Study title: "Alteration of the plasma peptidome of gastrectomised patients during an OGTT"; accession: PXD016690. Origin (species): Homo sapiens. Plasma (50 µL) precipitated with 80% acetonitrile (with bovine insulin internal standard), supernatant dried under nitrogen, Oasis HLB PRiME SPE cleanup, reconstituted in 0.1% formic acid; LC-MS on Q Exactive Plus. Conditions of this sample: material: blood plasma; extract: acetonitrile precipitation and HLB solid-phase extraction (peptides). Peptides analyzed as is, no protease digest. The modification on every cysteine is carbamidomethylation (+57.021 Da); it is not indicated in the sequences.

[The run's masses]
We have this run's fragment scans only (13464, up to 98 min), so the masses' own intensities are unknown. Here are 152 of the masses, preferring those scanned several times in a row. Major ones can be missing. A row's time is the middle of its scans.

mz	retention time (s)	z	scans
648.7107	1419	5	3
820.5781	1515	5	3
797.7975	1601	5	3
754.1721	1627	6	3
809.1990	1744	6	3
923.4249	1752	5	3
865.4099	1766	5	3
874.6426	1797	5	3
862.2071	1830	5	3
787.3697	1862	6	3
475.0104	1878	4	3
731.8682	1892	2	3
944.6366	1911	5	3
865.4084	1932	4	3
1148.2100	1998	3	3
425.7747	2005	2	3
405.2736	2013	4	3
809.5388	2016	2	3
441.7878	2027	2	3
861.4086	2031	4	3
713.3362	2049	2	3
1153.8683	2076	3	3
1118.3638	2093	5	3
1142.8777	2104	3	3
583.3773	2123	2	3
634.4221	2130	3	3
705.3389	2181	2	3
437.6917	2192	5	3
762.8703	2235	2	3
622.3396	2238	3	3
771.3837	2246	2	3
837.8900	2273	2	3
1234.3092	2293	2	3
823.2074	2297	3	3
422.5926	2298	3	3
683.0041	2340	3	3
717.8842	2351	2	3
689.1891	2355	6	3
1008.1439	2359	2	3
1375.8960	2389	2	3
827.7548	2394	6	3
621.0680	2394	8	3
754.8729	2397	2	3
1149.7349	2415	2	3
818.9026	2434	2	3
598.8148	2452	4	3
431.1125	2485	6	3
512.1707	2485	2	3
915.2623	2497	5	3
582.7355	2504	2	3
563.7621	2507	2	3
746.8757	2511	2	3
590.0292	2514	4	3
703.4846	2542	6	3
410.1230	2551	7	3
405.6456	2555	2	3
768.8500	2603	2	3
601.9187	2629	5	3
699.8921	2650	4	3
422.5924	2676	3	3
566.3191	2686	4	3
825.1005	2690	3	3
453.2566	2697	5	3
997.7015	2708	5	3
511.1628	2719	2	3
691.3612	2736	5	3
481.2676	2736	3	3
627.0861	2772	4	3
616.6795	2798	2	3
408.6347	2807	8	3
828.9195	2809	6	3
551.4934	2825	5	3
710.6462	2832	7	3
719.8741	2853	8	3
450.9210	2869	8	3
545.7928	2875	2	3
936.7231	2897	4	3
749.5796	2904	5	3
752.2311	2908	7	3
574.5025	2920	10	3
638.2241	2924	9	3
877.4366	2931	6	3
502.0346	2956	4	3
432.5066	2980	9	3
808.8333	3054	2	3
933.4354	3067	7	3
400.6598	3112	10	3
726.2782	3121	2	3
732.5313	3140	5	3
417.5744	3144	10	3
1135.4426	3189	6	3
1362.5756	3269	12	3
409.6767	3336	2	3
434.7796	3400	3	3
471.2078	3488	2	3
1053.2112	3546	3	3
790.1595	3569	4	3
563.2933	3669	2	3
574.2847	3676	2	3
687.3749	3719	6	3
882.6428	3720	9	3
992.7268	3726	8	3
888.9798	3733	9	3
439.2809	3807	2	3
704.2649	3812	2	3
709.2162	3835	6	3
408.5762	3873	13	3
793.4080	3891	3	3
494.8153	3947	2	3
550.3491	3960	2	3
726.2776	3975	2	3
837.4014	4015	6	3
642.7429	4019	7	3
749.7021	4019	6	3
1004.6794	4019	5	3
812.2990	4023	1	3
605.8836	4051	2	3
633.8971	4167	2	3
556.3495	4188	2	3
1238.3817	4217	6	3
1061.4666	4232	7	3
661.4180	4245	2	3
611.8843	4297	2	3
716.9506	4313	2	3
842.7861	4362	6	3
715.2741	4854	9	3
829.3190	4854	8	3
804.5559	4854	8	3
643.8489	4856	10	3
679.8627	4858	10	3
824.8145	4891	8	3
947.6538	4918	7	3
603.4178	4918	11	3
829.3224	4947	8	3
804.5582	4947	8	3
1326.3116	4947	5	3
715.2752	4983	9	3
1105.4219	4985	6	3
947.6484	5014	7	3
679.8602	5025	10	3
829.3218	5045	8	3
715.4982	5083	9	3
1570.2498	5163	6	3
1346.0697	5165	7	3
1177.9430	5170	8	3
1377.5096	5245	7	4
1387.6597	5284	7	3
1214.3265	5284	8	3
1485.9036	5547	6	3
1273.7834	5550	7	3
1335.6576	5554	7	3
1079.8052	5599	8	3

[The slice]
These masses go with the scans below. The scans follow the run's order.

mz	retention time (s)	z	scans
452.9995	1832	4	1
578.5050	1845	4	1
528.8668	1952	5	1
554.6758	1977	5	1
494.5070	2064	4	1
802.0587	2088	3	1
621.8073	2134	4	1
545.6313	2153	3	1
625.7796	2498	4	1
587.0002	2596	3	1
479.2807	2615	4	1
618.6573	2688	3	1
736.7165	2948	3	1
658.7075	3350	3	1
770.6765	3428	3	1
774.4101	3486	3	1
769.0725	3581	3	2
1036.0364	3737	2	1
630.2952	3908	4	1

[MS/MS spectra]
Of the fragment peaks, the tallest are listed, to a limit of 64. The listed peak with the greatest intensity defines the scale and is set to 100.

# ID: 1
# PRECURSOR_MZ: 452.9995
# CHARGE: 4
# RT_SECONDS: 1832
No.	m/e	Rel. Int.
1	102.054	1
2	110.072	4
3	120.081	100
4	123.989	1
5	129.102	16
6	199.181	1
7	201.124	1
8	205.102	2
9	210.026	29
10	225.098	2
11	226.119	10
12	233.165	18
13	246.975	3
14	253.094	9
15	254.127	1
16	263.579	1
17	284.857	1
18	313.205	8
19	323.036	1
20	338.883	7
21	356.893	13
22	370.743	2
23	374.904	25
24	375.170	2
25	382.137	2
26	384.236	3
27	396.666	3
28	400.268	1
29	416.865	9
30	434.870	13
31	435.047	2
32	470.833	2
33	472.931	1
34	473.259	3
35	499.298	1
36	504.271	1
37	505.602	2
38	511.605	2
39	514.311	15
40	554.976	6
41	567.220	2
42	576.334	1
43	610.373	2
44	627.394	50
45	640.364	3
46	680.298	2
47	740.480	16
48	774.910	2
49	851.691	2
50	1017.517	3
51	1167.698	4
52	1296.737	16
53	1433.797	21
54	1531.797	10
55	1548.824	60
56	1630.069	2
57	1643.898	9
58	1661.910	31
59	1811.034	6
Possible identities:
1) FLDHENANKILNRPK [99%]
Peak labels:
102.054	imm(E)
110.072	imm(H)
120.081	imm(F)
129.102	y1-H2O
225.098	internal-DH-CO
233.165	a2
253.094	internal-DH
370.743	y6++
382.137	internal-DHE
384.236	internal-LNR
400.268	y3
514.311	y4
610.373	y5-NH3
627.394	y5
640.364	y11-NH3++
740.480	y6
774.910	y13++
1167.698	y10
1296.737	y11
1433.797	y12
1531.797	y13-NH3
1548.824	y13
1643.898	y14-H2O
1661.910	y14

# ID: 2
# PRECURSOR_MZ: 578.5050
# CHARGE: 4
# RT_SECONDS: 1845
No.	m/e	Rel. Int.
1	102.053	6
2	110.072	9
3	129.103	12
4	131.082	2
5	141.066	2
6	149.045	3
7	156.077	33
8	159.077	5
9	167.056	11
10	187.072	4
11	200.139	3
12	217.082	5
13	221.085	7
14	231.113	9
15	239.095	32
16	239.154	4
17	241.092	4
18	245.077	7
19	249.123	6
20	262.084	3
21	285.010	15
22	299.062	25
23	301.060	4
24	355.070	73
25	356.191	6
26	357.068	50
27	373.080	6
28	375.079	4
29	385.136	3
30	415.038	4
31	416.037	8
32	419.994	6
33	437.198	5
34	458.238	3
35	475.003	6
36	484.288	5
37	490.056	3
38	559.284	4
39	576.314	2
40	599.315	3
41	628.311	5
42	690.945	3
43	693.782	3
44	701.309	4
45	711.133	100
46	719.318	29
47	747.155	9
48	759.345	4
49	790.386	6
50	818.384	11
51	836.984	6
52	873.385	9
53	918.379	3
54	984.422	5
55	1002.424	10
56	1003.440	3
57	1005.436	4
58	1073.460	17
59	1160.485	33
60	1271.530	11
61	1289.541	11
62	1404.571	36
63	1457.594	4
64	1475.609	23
Possible identities:
1) EFAKTCVADESAENCDKSLH [99%]
Peak labels:
102.053	a1
110.072	imm(H)
156.077	y1
249.123	a2
356.191	y3
437.198	y7++
458.238	b4-H2O
484.288	y4
559.284	b5-H2O
599.315	y5
693.782	y12-H2O++
719.318	b19+++
759.345	y6
818.384	b7-H2O
873.385	y7
918.379	y16++
984.422	y8-H2O
1002.424	y8
1005.436	b9-NH3
1073.460	y9
1160.485	y10
1271.530	y11-H2O
1289.541	y11
1404.571	y12
1457.594	y13-H2O
1475.609	y13

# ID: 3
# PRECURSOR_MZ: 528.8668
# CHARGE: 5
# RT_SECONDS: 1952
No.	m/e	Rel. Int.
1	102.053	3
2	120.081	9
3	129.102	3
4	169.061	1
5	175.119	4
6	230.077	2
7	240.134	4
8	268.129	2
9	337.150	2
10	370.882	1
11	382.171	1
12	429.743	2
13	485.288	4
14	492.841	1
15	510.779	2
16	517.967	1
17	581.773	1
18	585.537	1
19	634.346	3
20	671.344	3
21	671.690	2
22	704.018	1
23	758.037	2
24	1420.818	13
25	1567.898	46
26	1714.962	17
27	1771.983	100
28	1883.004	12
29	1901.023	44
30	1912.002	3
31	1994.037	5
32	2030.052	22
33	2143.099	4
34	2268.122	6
Possible identities:
1) [Gln->pyro-Glu]-QGVNDNEEGFFSARGHRPLDKKR [90%]
Peak labels:
120.081	imm(F)
169.061	b2
175.119	y1
230.077	internal-ND
240.134	a3
268.129	b3
382.171	b4
634.346	y16+++
1420.818	y12
1567.898	y13
1714.962	y14
1771.983	y15
1883.004	y16-H2O
1901.023	y16
2030.052	y17

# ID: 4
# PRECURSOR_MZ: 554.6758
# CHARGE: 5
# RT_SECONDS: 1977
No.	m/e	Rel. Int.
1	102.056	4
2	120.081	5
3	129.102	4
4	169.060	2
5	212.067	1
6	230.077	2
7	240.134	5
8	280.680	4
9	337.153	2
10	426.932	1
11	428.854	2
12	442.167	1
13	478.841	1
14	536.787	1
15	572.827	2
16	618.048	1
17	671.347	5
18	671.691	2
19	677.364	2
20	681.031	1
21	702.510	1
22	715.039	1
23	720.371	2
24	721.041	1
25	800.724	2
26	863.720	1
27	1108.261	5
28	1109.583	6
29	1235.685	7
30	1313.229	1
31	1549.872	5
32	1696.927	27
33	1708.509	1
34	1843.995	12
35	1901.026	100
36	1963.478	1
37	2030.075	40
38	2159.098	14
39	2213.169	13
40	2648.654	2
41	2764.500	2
Relative to scan 3, this peptide measures about 129.05 Da heavier. Shared peaks include scan 3's b2. Moved by the same mass: scan 3's y12 to 1549.872 (y13 here), y13 to 1696.927 (y14 here), y14 to 1843.995 (y15 here), y15 to 1901.026 (y16 here), y16 to 2030.075 (y17 here).
Possible identities:
1) [Gln->pyro-Glu]-QGVNDNEEGFFSARGHRPLDKKRE [90%]
Peak labels:
102.056	imm(E)
120.081	imm(F)
169.060	b2
230.077	internal-ND
240.134	a3
280.680	y4++
677.364	y17+++
720.371	y18+++
1235.685	y10
1549.872	y13
1696.927	y14
1843.995	y15
1901.026	y16
2030.075	y17
2159.098	y18

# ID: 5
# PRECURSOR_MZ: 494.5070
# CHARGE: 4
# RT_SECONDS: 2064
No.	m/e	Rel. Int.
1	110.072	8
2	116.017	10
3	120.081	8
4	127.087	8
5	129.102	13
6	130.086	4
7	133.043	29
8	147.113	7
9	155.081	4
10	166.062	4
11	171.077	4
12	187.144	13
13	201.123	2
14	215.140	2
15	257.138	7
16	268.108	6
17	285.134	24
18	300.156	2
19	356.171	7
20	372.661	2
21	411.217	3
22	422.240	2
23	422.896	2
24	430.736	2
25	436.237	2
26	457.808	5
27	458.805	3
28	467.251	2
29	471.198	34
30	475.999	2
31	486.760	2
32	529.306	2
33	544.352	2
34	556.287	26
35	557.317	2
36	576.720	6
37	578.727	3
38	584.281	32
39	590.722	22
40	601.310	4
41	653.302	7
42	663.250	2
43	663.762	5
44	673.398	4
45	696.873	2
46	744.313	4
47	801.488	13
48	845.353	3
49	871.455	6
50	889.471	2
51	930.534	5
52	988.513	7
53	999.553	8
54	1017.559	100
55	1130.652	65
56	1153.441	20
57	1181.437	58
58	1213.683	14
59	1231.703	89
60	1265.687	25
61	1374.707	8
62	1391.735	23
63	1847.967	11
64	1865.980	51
Possible identities:
1) FHADICTLSEKERQIK [99%]
Peak labels:
110.072	imm(H)
120.081	imm(F)
129.102	y1-H2O
130.086	y1-NH3
133.043	imm(C(cam))
147.113	y1
187.144	internal-TL-CO
201.123	internal-LS
215.140	internal-TL
257.138	a2
285.134	b2
300.156	internal-ADI
356.171	b3
372.661	b6++
471.198	b4
544.352	y4
556.287	a5
557.317	y9-NH3++
584.281	b5
673.398	y5
744.313	b6
801.488	y6
845.353	b7
930.534	y7
999.553	y8-H2O
1017.559	y8
1130.652	y9
1213.683	y10-H2O
1231.703	y10
1374.707	y11-NH3
1391.735	y11

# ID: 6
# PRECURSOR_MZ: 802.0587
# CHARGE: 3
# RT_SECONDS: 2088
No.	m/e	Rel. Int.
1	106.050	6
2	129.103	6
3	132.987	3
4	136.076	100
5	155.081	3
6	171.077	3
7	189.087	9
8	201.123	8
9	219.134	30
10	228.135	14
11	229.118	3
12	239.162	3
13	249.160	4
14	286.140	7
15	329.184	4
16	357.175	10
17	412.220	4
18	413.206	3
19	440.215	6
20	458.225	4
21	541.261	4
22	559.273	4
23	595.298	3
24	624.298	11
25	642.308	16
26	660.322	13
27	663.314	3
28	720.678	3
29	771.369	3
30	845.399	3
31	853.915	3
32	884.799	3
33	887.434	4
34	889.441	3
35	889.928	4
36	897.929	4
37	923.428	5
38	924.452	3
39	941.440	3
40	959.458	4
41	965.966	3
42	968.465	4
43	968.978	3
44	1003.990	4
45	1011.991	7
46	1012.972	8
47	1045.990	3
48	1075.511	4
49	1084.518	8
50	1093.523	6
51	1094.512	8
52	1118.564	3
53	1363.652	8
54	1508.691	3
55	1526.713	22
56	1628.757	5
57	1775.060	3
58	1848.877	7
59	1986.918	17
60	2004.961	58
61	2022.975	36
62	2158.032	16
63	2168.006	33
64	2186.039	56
Possible identities:
1) AGVETTTPSKQSNNKYAASSYLS [99%]
Peak labels:
106.050	y1
136.076	imm(Y)
201.123	y2-H2O
219.134	y2
228.135	b3
229.118	internal-VE
286.140	internal-GVE
329.184	a4
357.175	b4
440.215	b5-H2O
458.225	b5
541.261	b6-H2O
559.273	b6
642.308	b7-H2O
660.322	b7
853.915	b16++
889.441	b17++
1011.991	b20++
1084.518	b21-H2O++
1093.523	b21++
2004.961	b20-H2O
2022.975	b20
2158.032	a21
2186.039	b21

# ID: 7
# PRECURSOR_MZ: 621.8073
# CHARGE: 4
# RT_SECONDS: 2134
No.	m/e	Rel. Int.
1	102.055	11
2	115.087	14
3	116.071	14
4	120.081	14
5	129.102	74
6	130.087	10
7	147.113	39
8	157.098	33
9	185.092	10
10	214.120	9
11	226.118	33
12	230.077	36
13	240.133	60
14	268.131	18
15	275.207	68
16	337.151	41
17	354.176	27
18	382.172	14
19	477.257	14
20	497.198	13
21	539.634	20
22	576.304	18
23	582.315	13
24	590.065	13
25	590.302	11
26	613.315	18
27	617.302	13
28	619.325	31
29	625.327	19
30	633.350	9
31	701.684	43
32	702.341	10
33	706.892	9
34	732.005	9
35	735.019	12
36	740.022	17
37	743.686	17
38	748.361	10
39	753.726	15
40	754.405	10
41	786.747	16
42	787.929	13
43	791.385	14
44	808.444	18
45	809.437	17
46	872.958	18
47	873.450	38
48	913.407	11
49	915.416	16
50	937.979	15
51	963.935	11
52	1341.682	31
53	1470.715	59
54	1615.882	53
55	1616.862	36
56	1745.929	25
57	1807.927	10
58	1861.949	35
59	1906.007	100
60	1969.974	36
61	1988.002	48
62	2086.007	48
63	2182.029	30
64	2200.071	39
Against scan 3, the neutral mass is about 156.10 Da lighter. Shared peaks include that scan's b3 and b4. Moved by the same mass, divided by the ion's charge: scan 3's y15 to 1615.882 (y14 here), y16+++ to 582.315 (y15+++ here).
Possible identities:
1) [Gln->pyro-Glu]-QGVNDNEEGFFSARGHRPLDKK [90%]
Peak labels:
102.055	imm(E)
120.081	imm(F)
129.102	y1-H2O
130.087	y1-NH3
147.113	y1
240.133	a3
268.131	b3
275.207	y2
354.176	a4
382.172	b4
497.198	b5
582.315	y15+++
617.302	precursor-H2O++++
625.327	y16+++
701.684	y18+++
808.444	y14++
872.958	y15++
1615.882	y14
1988.002	y17
2086.007	y18-NH3
2200.071	y19-NH3

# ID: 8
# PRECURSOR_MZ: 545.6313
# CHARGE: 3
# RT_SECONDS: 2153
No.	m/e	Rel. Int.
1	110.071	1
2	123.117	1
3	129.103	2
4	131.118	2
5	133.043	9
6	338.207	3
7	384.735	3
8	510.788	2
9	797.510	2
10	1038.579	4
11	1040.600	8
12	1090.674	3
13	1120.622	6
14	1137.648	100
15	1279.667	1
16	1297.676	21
Possible identities:
1) [Gln->pyro-Glu]-QLLCPGGEAPRARKV [90%]
Peak labels:
133.043	imm(C(cam))
338.207	b3
797.510	y7
1040.600	y10
1120.622	y11-NH3
1137.648	y11
1279.667	y12-H2O
1297.676	y12

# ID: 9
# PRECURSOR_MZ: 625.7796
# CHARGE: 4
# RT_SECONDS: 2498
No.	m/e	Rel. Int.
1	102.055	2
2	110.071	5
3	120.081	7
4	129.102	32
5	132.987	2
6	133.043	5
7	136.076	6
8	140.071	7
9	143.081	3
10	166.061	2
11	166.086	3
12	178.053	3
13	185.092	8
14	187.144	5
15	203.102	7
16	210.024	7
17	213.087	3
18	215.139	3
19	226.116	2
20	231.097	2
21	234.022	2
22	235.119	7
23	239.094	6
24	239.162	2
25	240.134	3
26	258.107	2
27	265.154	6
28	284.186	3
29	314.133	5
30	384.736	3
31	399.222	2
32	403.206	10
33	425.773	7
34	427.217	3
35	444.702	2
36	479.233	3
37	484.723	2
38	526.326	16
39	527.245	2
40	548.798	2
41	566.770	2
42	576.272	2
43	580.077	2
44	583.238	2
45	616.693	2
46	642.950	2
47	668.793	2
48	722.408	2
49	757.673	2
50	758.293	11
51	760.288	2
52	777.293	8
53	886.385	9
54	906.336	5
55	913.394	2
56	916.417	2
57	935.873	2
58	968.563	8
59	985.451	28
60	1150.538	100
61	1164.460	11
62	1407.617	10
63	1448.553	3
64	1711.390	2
Possible identities:
1) ETTLEKCCAAADPHECYAKVF [90%]
Peak labels:
102.055	a1
110.071	imm(H)
120.081	imm(F)
133.043	imm(C(cam))
136.076	imm(Y)
143.081	internal-AA
166.086	y1
187.144	internal-TL-CO
203.102	a2
213.087	b2-H2O
215.139	internal-TL
231.097	b2
235.119	internal-PH
258.107	internal-AAD
265.154	y2
314.133	b3-H2O
427.217	b4-H2O
527.245	y8++
566.770	y9-H2O++
642.950	y16+++
668.793	y11++
758.293	internal-PHECYA
916.417	y7
1150.538	y9
1407.617	y12

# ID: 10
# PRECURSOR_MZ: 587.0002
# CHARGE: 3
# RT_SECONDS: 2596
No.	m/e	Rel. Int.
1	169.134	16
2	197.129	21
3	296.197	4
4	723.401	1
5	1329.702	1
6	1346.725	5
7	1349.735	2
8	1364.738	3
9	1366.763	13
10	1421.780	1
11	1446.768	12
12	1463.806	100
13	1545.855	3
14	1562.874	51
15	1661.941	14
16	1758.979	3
Possible identities:
1) PVVPPCPGRIRHFKV [90%]
Peak labels:
169.134	a2
197.129	b2
296.197	b3
1349.735	b12-NH3
1366.763	b12
1446.768	y12-NH3
1463.806	y12
1545.855	y13-NH3
1562.874	y13
1661.941	y14

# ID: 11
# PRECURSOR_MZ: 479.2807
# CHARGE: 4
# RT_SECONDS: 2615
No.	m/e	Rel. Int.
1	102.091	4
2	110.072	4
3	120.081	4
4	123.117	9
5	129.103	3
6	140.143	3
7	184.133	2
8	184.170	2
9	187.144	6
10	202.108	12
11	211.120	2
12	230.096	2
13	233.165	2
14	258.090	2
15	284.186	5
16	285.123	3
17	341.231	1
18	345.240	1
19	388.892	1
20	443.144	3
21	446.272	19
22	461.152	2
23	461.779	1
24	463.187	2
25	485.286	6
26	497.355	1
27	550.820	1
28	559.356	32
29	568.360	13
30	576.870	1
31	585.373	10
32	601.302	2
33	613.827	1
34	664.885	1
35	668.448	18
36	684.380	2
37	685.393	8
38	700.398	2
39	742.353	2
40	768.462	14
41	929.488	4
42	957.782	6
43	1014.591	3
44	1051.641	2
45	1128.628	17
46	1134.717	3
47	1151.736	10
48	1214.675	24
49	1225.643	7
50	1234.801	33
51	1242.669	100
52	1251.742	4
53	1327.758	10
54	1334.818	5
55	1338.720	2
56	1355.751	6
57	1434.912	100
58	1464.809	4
Possible identities:
1) LFIRREQANNILARVT [90%]
Peak labels:
120.081	imm(F)
233.165	a2
341.231	internal-LAR
446.272	y4
559.356	y5
1014.591	b8
1128.628	b9
1214.675	a10
1225.643	b10-NH3
1242.669	b10
1327.758	a11
1338.720	b11-NH3
1355.751	b11

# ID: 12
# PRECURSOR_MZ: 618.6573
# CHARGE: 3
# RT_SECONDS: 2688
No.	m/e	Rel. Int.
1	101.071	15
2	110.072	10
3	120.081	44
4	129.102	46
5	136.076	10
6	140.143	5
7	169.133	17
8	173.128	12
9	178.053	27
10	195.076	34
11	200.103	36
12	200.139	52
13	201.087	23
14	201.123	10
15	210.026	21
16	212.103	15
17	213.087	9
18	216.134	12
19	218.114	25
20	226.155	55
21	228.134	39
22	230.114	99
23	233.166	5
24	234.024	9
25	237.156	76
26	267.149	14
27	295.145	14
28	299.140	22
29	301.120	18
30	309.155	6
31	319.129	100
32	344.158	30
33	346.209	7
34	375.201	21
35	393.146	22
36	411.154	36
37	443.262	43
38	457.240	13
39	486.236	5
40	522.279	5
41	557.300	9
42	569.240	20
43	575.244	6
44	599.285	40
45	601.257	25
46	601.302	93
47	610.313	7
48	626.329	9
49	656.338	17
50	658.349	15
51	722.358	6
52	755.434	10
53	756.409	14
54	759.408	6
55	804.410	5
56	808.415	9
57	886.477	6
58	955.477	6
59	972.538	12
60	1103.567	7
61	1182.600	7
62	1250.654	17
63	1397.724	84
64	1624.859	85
Possible identities:
1) TQNIFFMSKVTNPKQA [99%]
Peak labels:
101.071	imm(Q)
120.081	imm(F)
200.103	y2-H2O
201.087	y2-NH3
212.103	b2-H2O
213.087	b2-NH3
218.114	y2
230.114	b2
344.158	b3
346.209	y3
375.201	internal-NIF
443.262	y4
457.240	b4
557.300	y5
658.349	y6
804.410	y14-NH3++
972.538	y9
1103.567	y10
1250.654	y11
1397.724	y12
1624.859	y14

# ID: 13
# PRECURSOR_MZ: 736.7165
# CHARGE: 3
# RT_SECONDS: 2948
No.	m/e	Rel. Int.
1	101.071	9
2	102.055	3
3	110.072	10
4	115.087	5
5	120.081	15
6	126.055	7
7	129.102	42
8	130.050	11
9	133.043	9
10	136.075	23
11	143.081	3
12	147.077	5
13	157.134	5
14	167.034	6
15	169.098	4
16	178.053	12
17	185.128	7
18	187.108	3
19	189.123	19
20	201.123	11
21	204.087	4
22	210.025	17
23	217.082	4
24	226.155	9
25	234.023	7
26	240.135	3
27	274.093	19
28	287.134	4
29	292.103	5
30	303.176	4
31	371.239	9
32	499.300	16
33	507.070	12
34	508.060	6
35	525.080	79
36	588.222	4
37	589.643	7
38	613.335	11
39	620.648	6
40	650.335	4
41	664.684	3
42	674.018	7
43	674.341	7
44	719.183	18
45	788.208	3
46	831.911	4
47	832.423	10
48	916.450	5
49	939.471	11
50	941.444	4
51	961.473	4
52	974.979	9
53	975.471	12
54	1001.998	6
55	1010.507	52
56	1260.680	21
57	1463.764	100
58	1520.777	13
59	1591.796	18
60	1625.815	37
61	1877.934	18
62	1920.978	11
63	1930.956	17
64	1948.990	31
Possible identities:
1) KETCFAEEGKKLVAASQAALG [90%]
Peak labels:
101.071	imm(Q)
102.055	imm(E)
120.081	imm(F)
133.043	imm(C(cam))
189.123	y2
240.135	b2-H2O
287.134	internal-ASQ
939.471	b17++
974.979	b18++
1001.998	b19-NH3++
1010.507	b19++
1520.777	b13
1591.796	b14
1877.934	b17
1920.978	a18
1930.956	b18-H2O
1948.990	b18

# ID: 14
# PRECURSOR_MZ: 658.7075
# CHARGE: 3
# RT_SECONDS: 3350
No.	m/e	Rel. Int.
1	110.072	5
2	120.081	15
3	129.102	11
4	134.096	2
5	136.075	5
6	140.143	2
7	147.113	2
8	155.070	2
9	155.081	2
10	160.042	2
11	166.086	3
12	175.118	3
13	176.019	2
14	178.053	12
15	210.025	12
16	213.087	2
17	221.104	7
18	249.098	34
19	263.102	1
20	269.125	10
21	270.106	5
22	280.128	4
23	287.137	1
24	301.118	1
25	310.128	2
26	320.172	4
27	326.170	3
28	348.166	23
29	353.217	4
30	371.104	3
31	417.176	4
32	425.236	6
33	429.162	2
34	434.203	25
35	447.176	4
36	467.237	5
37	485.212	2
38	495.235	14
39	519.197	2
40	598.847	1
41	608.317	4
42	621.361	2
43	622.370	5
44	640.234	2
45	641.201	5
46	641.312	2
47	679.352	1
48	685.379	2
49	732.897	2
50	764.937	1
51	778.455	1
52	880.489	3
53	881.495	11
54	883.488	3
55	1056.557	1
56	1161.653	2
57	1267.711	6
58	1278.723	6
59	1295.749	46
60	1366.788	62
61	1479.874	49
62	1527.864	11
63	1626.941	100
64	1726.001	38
Possible identities:
1) [Gln->pyro-Glu]-QHVFLAPQQARSLLQRV [90%]
Peak labels:
110.072	imm(H)
120.081	imm(F)
221.104	a2
249.098	b2
320.172	a3
348.166	b3
467.237	a4
495.235	b4
608.317	b5
679.352	b6
1278.723	y11-NH3
1295.749	y11
1366.788	y12
1479.874	y13
1626.941	y14
1726.001	y15

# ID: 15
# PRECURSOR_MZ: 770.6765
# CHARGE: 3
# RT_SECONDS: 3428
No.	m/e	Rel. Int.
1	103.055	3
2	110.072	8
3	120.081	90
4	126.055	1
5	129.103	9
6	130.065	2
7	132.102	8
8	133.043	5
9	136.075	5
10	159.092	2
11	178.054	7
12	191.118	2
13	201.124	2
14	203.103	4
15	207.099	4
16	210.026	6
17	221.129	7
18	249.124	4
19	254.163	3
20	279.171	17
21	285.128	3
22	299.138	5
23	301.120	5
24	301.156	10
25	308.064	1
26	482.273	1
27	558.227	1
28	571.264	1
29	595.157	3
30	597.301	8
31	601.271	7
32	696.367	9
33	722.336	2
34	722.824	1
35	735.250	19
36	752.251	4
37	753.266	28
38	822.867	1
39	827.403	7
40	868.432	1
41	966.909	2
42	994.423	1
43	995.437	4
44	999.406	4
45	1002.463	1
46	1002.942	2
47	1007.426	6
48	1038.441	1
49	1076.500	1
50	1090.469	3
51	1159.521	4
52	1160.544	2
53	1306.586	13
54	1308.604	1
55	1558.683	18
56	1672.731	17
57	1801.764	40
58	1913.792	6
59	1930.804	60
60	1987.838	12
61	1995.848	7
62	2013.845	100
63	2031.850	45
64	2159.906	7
Possible identities:
1) RPEVDVMCTAFHDNEETFL [99%]
Peak labels:
110.072	imm(H)
120.081	imm(F)
132.102	y1
133.043	imm(C(cam))
221.129	internal-TF-CO
249.124	internal-TF
254.163	b2
279.171	y2
482.273	b4
571.264	b10-H2O++
597.301	b5
696.367	b6
722.336	b12++
827.403	b7
1007.426	b17-H2O++
1159.521	b10
1306.586	b11
1558.683	b13
1672.731	b14
1801.764	b15
1913.792	b16-NH3
1930.804	b16
2013.845	b17-H2O
2031.850	b17

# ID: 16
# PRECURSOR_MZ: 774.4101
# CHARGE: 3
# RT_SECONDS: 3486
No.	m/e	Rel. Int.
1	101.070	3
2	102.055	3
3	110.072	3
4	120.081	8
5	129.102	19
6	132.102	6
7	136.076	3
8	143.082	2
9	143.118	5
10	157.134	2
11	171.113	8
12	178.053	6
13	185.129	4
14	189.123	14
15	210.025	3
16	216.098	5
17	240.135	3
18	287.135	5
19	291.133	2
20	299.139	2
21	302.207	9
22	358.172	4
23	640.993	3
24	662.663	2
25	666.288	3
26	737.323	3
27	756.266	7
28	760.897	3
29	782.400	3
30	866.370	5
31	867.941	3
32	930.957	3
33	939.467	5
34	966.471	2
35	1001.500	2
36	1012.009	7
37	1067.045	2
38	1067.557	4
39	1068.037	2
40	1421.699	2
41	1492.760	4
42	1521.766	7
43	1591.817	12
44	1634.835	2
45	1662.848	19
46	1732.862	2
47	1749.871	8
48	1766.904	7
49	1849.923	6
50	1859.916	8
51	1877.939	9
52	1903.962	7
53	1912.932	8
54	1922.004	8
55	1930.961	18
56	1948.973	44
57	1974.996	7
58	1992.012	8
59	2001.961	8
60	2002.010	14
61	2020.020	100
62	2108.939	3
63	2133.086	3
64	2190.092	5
Compared with scan 13, this peptide measures about 113.08 Da heavier. The peaks in common include that scan's b14, b17, b17++ and b18. Shifted by that mass, divided by the ion's charge: scan 13's b19++ to 1067.045 (b20++ here), y2 to 302.207 (y3 here).
Possible identities:
1) KETCFAEEGKKLVAASQAALGL [99%]
Peak labels:
101.070	imm(Q)
102.055	imm(E)
120.081	imm(F)
132.102	y1
143.082	internal-AA
157.134	internal-AL-CO
171.113	y2-H2O
185.129	internal-AL
189.123	y2
216.098	internal-SQ
240.135	b2-H2O
287.135	internal-ASQ
302.207	y3
358.172	internal-AASQ
666.288	b5
737.323	b6
760.897	b13++
866.370	b7
930.957	b17-NH3++
939.467	b17++
966.471	b18-NH3++
1001.500	b19-H2O++
1067.045	b20++
1421.699	b12
1591.817	b14
1662.848	b15
1732.862	b16-NH3
1749.871	b16
1859.916	b17-H2O
1877.939	b17
1930.961	b18-H2O
1948.973	b18
1992.012	a19
2002.010	b19-H2O
2020.020	b19
2133.086	b20
2190.092	b21

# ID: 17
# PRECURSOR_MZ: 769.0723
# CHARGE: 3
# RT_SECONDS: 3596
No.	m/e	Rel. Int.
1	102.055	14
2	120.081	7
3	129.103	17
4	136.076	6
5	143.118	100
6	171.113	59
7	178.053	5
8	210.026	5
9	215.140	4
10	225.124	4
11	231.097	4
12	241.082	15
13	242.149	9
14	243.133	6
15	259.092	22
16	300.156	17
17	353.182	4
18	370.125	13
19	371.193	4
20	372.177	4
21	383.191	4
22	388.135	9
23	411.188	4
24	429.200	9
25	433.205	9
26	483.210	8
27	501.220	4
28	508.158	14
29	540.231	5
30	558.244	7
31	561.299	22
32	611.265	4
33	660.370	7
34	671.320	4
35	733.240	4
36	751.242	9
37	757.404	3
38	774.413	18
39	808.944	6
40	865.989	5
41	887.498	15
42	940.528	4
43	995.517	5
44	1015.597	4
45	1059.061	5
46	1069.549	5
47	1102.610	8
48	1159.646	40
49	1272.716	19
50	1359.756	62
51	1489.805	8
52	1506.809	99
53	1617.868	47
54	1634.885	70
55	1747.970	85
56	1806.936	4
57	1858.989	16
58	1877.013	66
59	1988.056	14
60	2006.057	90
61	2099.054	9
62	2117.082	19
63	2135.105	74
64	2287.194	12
Possible identities:
1) GLEEELQFSLGSKINVKVGGNS [99%]
Peak labels:
102.055	imm(E)
120.081	imm(F)
143.118	a2
171.113	b2
215.140	internal-LE-CO
225.124	internal-LE-H2O
231.097	internal-EE-CO
241.082	internal-EE-H2O
242.149	internal-LQ
243.133	internal-LE
259.092	internal-EE
300.156	b3
353.182	internal-ELQ-H2O
370.125	internal-EEE-H2O
371.193	internal-ELQ
372.177	internal-LEE
388.135	internal-EEE
411.188	b4-H2O
429.200	b4
433.205	y5
501.220	internal-LEEE
540.231	b5-H2O
558.244	b5
561.299	y6
660.370	y7
671.320	b6
757.404	b14-H2O++
774.413	y8
808.944	y16-H2O++
865.989	y17-NH3++
887.498	y9
1015.597	y10
1059.061	y20-H2O++
1102.610	y11
1159.646	y12
1272.716	y13
1359.756	y14
1489.805	y15-NH3
1506.809	y15
1617.868	y16-NH3
1634.885	y16
1747.970	y17
1858.989	y18-H2O
1877.013	y18
1988.056	y19-H2O
2006.057	y19
2117.082	y20-H2O
2135.105	y20

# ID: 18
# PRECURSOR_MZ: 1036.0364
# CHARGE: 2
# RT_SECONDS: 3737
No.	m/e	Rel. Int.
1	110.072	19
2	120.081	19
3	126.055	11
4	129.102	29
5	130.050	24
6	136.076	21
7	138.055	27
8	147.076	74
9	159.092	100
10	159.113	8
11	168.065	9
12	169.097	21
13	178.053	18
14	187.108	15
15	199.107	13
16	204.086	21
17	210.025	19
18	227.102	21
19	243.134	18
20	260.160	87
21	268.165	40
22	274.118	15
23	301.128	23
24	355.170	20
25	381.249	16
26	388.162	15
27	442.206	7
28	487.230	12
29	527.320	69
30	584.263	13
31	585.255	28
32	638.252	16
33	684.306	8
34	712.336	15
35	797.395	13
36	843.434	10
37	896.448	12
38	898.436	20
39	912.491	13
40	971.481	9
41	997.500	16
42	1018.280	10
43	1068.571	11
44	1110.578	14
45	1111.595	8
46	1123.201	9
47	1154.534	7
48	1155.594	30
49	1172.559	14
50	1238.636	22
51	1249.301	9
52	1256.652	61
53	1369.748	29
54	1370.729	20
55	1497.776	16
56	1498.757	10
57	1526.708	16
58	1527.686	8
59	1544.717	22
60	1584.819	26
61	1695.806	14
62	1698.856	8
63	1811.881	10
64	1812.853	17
Possible identities:
1) VSWNSGALTSGVHTFPAVLQ [99%]
Peak labels:
110.072	imm(H)
120.081	imm(F)
130.050	y1-NH3
147.076	y1
159.092	imm(W)
159.113	a2
169.097	b2-H2O
187.108	b2
243.134	y2-NH3
260.160	y2
268.165	internal-PAV
274.118	internal-SW
301.128	internal-WN
355.170	b3-H2O
381.249	internal-PAVL
388.162	internal-SWN
487.230	b4
527.320	y5
684.306	b7-H2O
797.395	b8-H2O
898.436	b9-H2O
912.491	y8
1068.571	y10
1155.594	y11
1238.636	y12-H2O
1256.652	y12
1369.748	y13
1526.708	b15-H2O
1584.819	y16
1695.806	b17-NH3
1698.856	y17
1811.881	b18

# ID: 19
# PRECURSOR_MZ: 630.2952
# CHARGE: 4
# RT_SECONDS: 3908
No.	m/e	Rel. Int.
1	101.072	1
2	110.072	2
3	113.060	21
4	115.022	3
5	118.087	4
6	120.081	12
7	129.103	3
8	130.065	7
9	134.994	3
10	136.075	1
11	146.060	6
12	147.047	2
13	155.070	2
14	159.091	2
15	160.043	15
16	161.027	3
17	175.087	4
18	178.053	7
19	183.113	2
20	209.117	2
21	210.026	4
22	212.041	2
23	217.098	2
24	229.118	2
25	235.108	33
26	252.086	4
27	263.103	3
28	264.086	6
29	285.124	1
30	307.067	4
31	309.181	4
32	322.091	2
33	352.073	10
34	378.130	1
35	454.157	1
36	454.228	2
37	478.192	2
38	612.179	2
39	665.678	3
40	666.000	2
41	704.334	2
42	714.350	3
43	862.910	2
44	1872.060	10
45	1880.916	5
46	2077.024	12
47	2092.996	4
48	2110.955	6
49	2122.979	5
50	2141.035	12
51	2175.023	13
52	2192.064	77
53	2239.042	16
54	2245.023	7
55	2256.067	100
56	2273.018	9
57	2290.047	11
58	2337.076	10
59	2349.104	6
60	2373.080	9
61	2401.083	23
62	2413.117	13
Possible identities:
1) DFDM[Oxidation]LRCMLGRVYRPCWQV [80%]
2) DFDMLRCM[Oxidation]LGRVYRPCWQV [5%]
The site of the modification is ambiguous.
Peak labels (first sequence):
101.072	imm(Q)
118.087	y1
120.081	imm(F)
136.075	imm(Y)
159.091	imm(W)
229.118	y2-NH3
235.108	a2
263.103	b2
378.130	b3
714.350	y16+++
862.910	y13++
1880.916	y14
2141.035	y16
2192.064	y17-CH4SO
2239.042	y17-NH3
2245.023	a17
2256.067	y17
2273.018	b17
2337.076	b18-CH4SO
2373.080	a18
2401.083	b18

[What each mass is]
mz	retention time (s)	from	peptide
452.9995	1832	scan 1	FLDHENANKILNRPK
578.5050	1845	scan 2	EFAKTCVADESAENCDKSLH
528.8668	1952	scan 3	[Gln->pyro-Glu]-QGVNDNEEGFFSARGHRPLDKKR
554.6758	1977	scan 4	[Gln->pyro-Glu]-QGVNDNEEGFFSARGHRPLDKKRE
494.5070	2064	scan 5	FHADICTLSEKERQIK
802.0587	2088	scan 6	AGVETTTPSKQSNNKYAASSYLS
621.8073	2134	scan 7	[Gln->pyro-Glu]-QGVNDNEEGFFSARGHRPLDKK
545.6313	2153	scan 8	[Gln->pyro-Glu]-QLLCPGGEAPRARKV
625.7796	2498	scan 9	ETTLEKCCAAADPHECYAKVF
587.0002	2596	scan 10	PVVPPCPGRIRHFKV
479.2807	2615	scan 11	LFIRREQANNILARVT
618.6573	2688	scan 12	TQNIFFMSKVTNPKQA
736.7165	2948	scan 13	KETCFAEEGKKLVAASQAALG
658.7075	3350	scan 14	[Gln->pyro-Glu]-QHVFLAPQQARSLLQRV
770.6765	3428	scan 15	RPEVDVMCTAFHDNEETFL
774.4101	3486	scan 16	KETCFAEEGKKLVAASQAALGL
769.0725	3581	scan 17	GLEEELQFSLGSKINVKVGGNS
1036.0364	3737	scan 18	VSWNSGALTSGVHTFPAVLQ
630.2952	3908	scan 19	DFDM[Oxidation]LRCMLGRVYRPCWQV (site uncertain)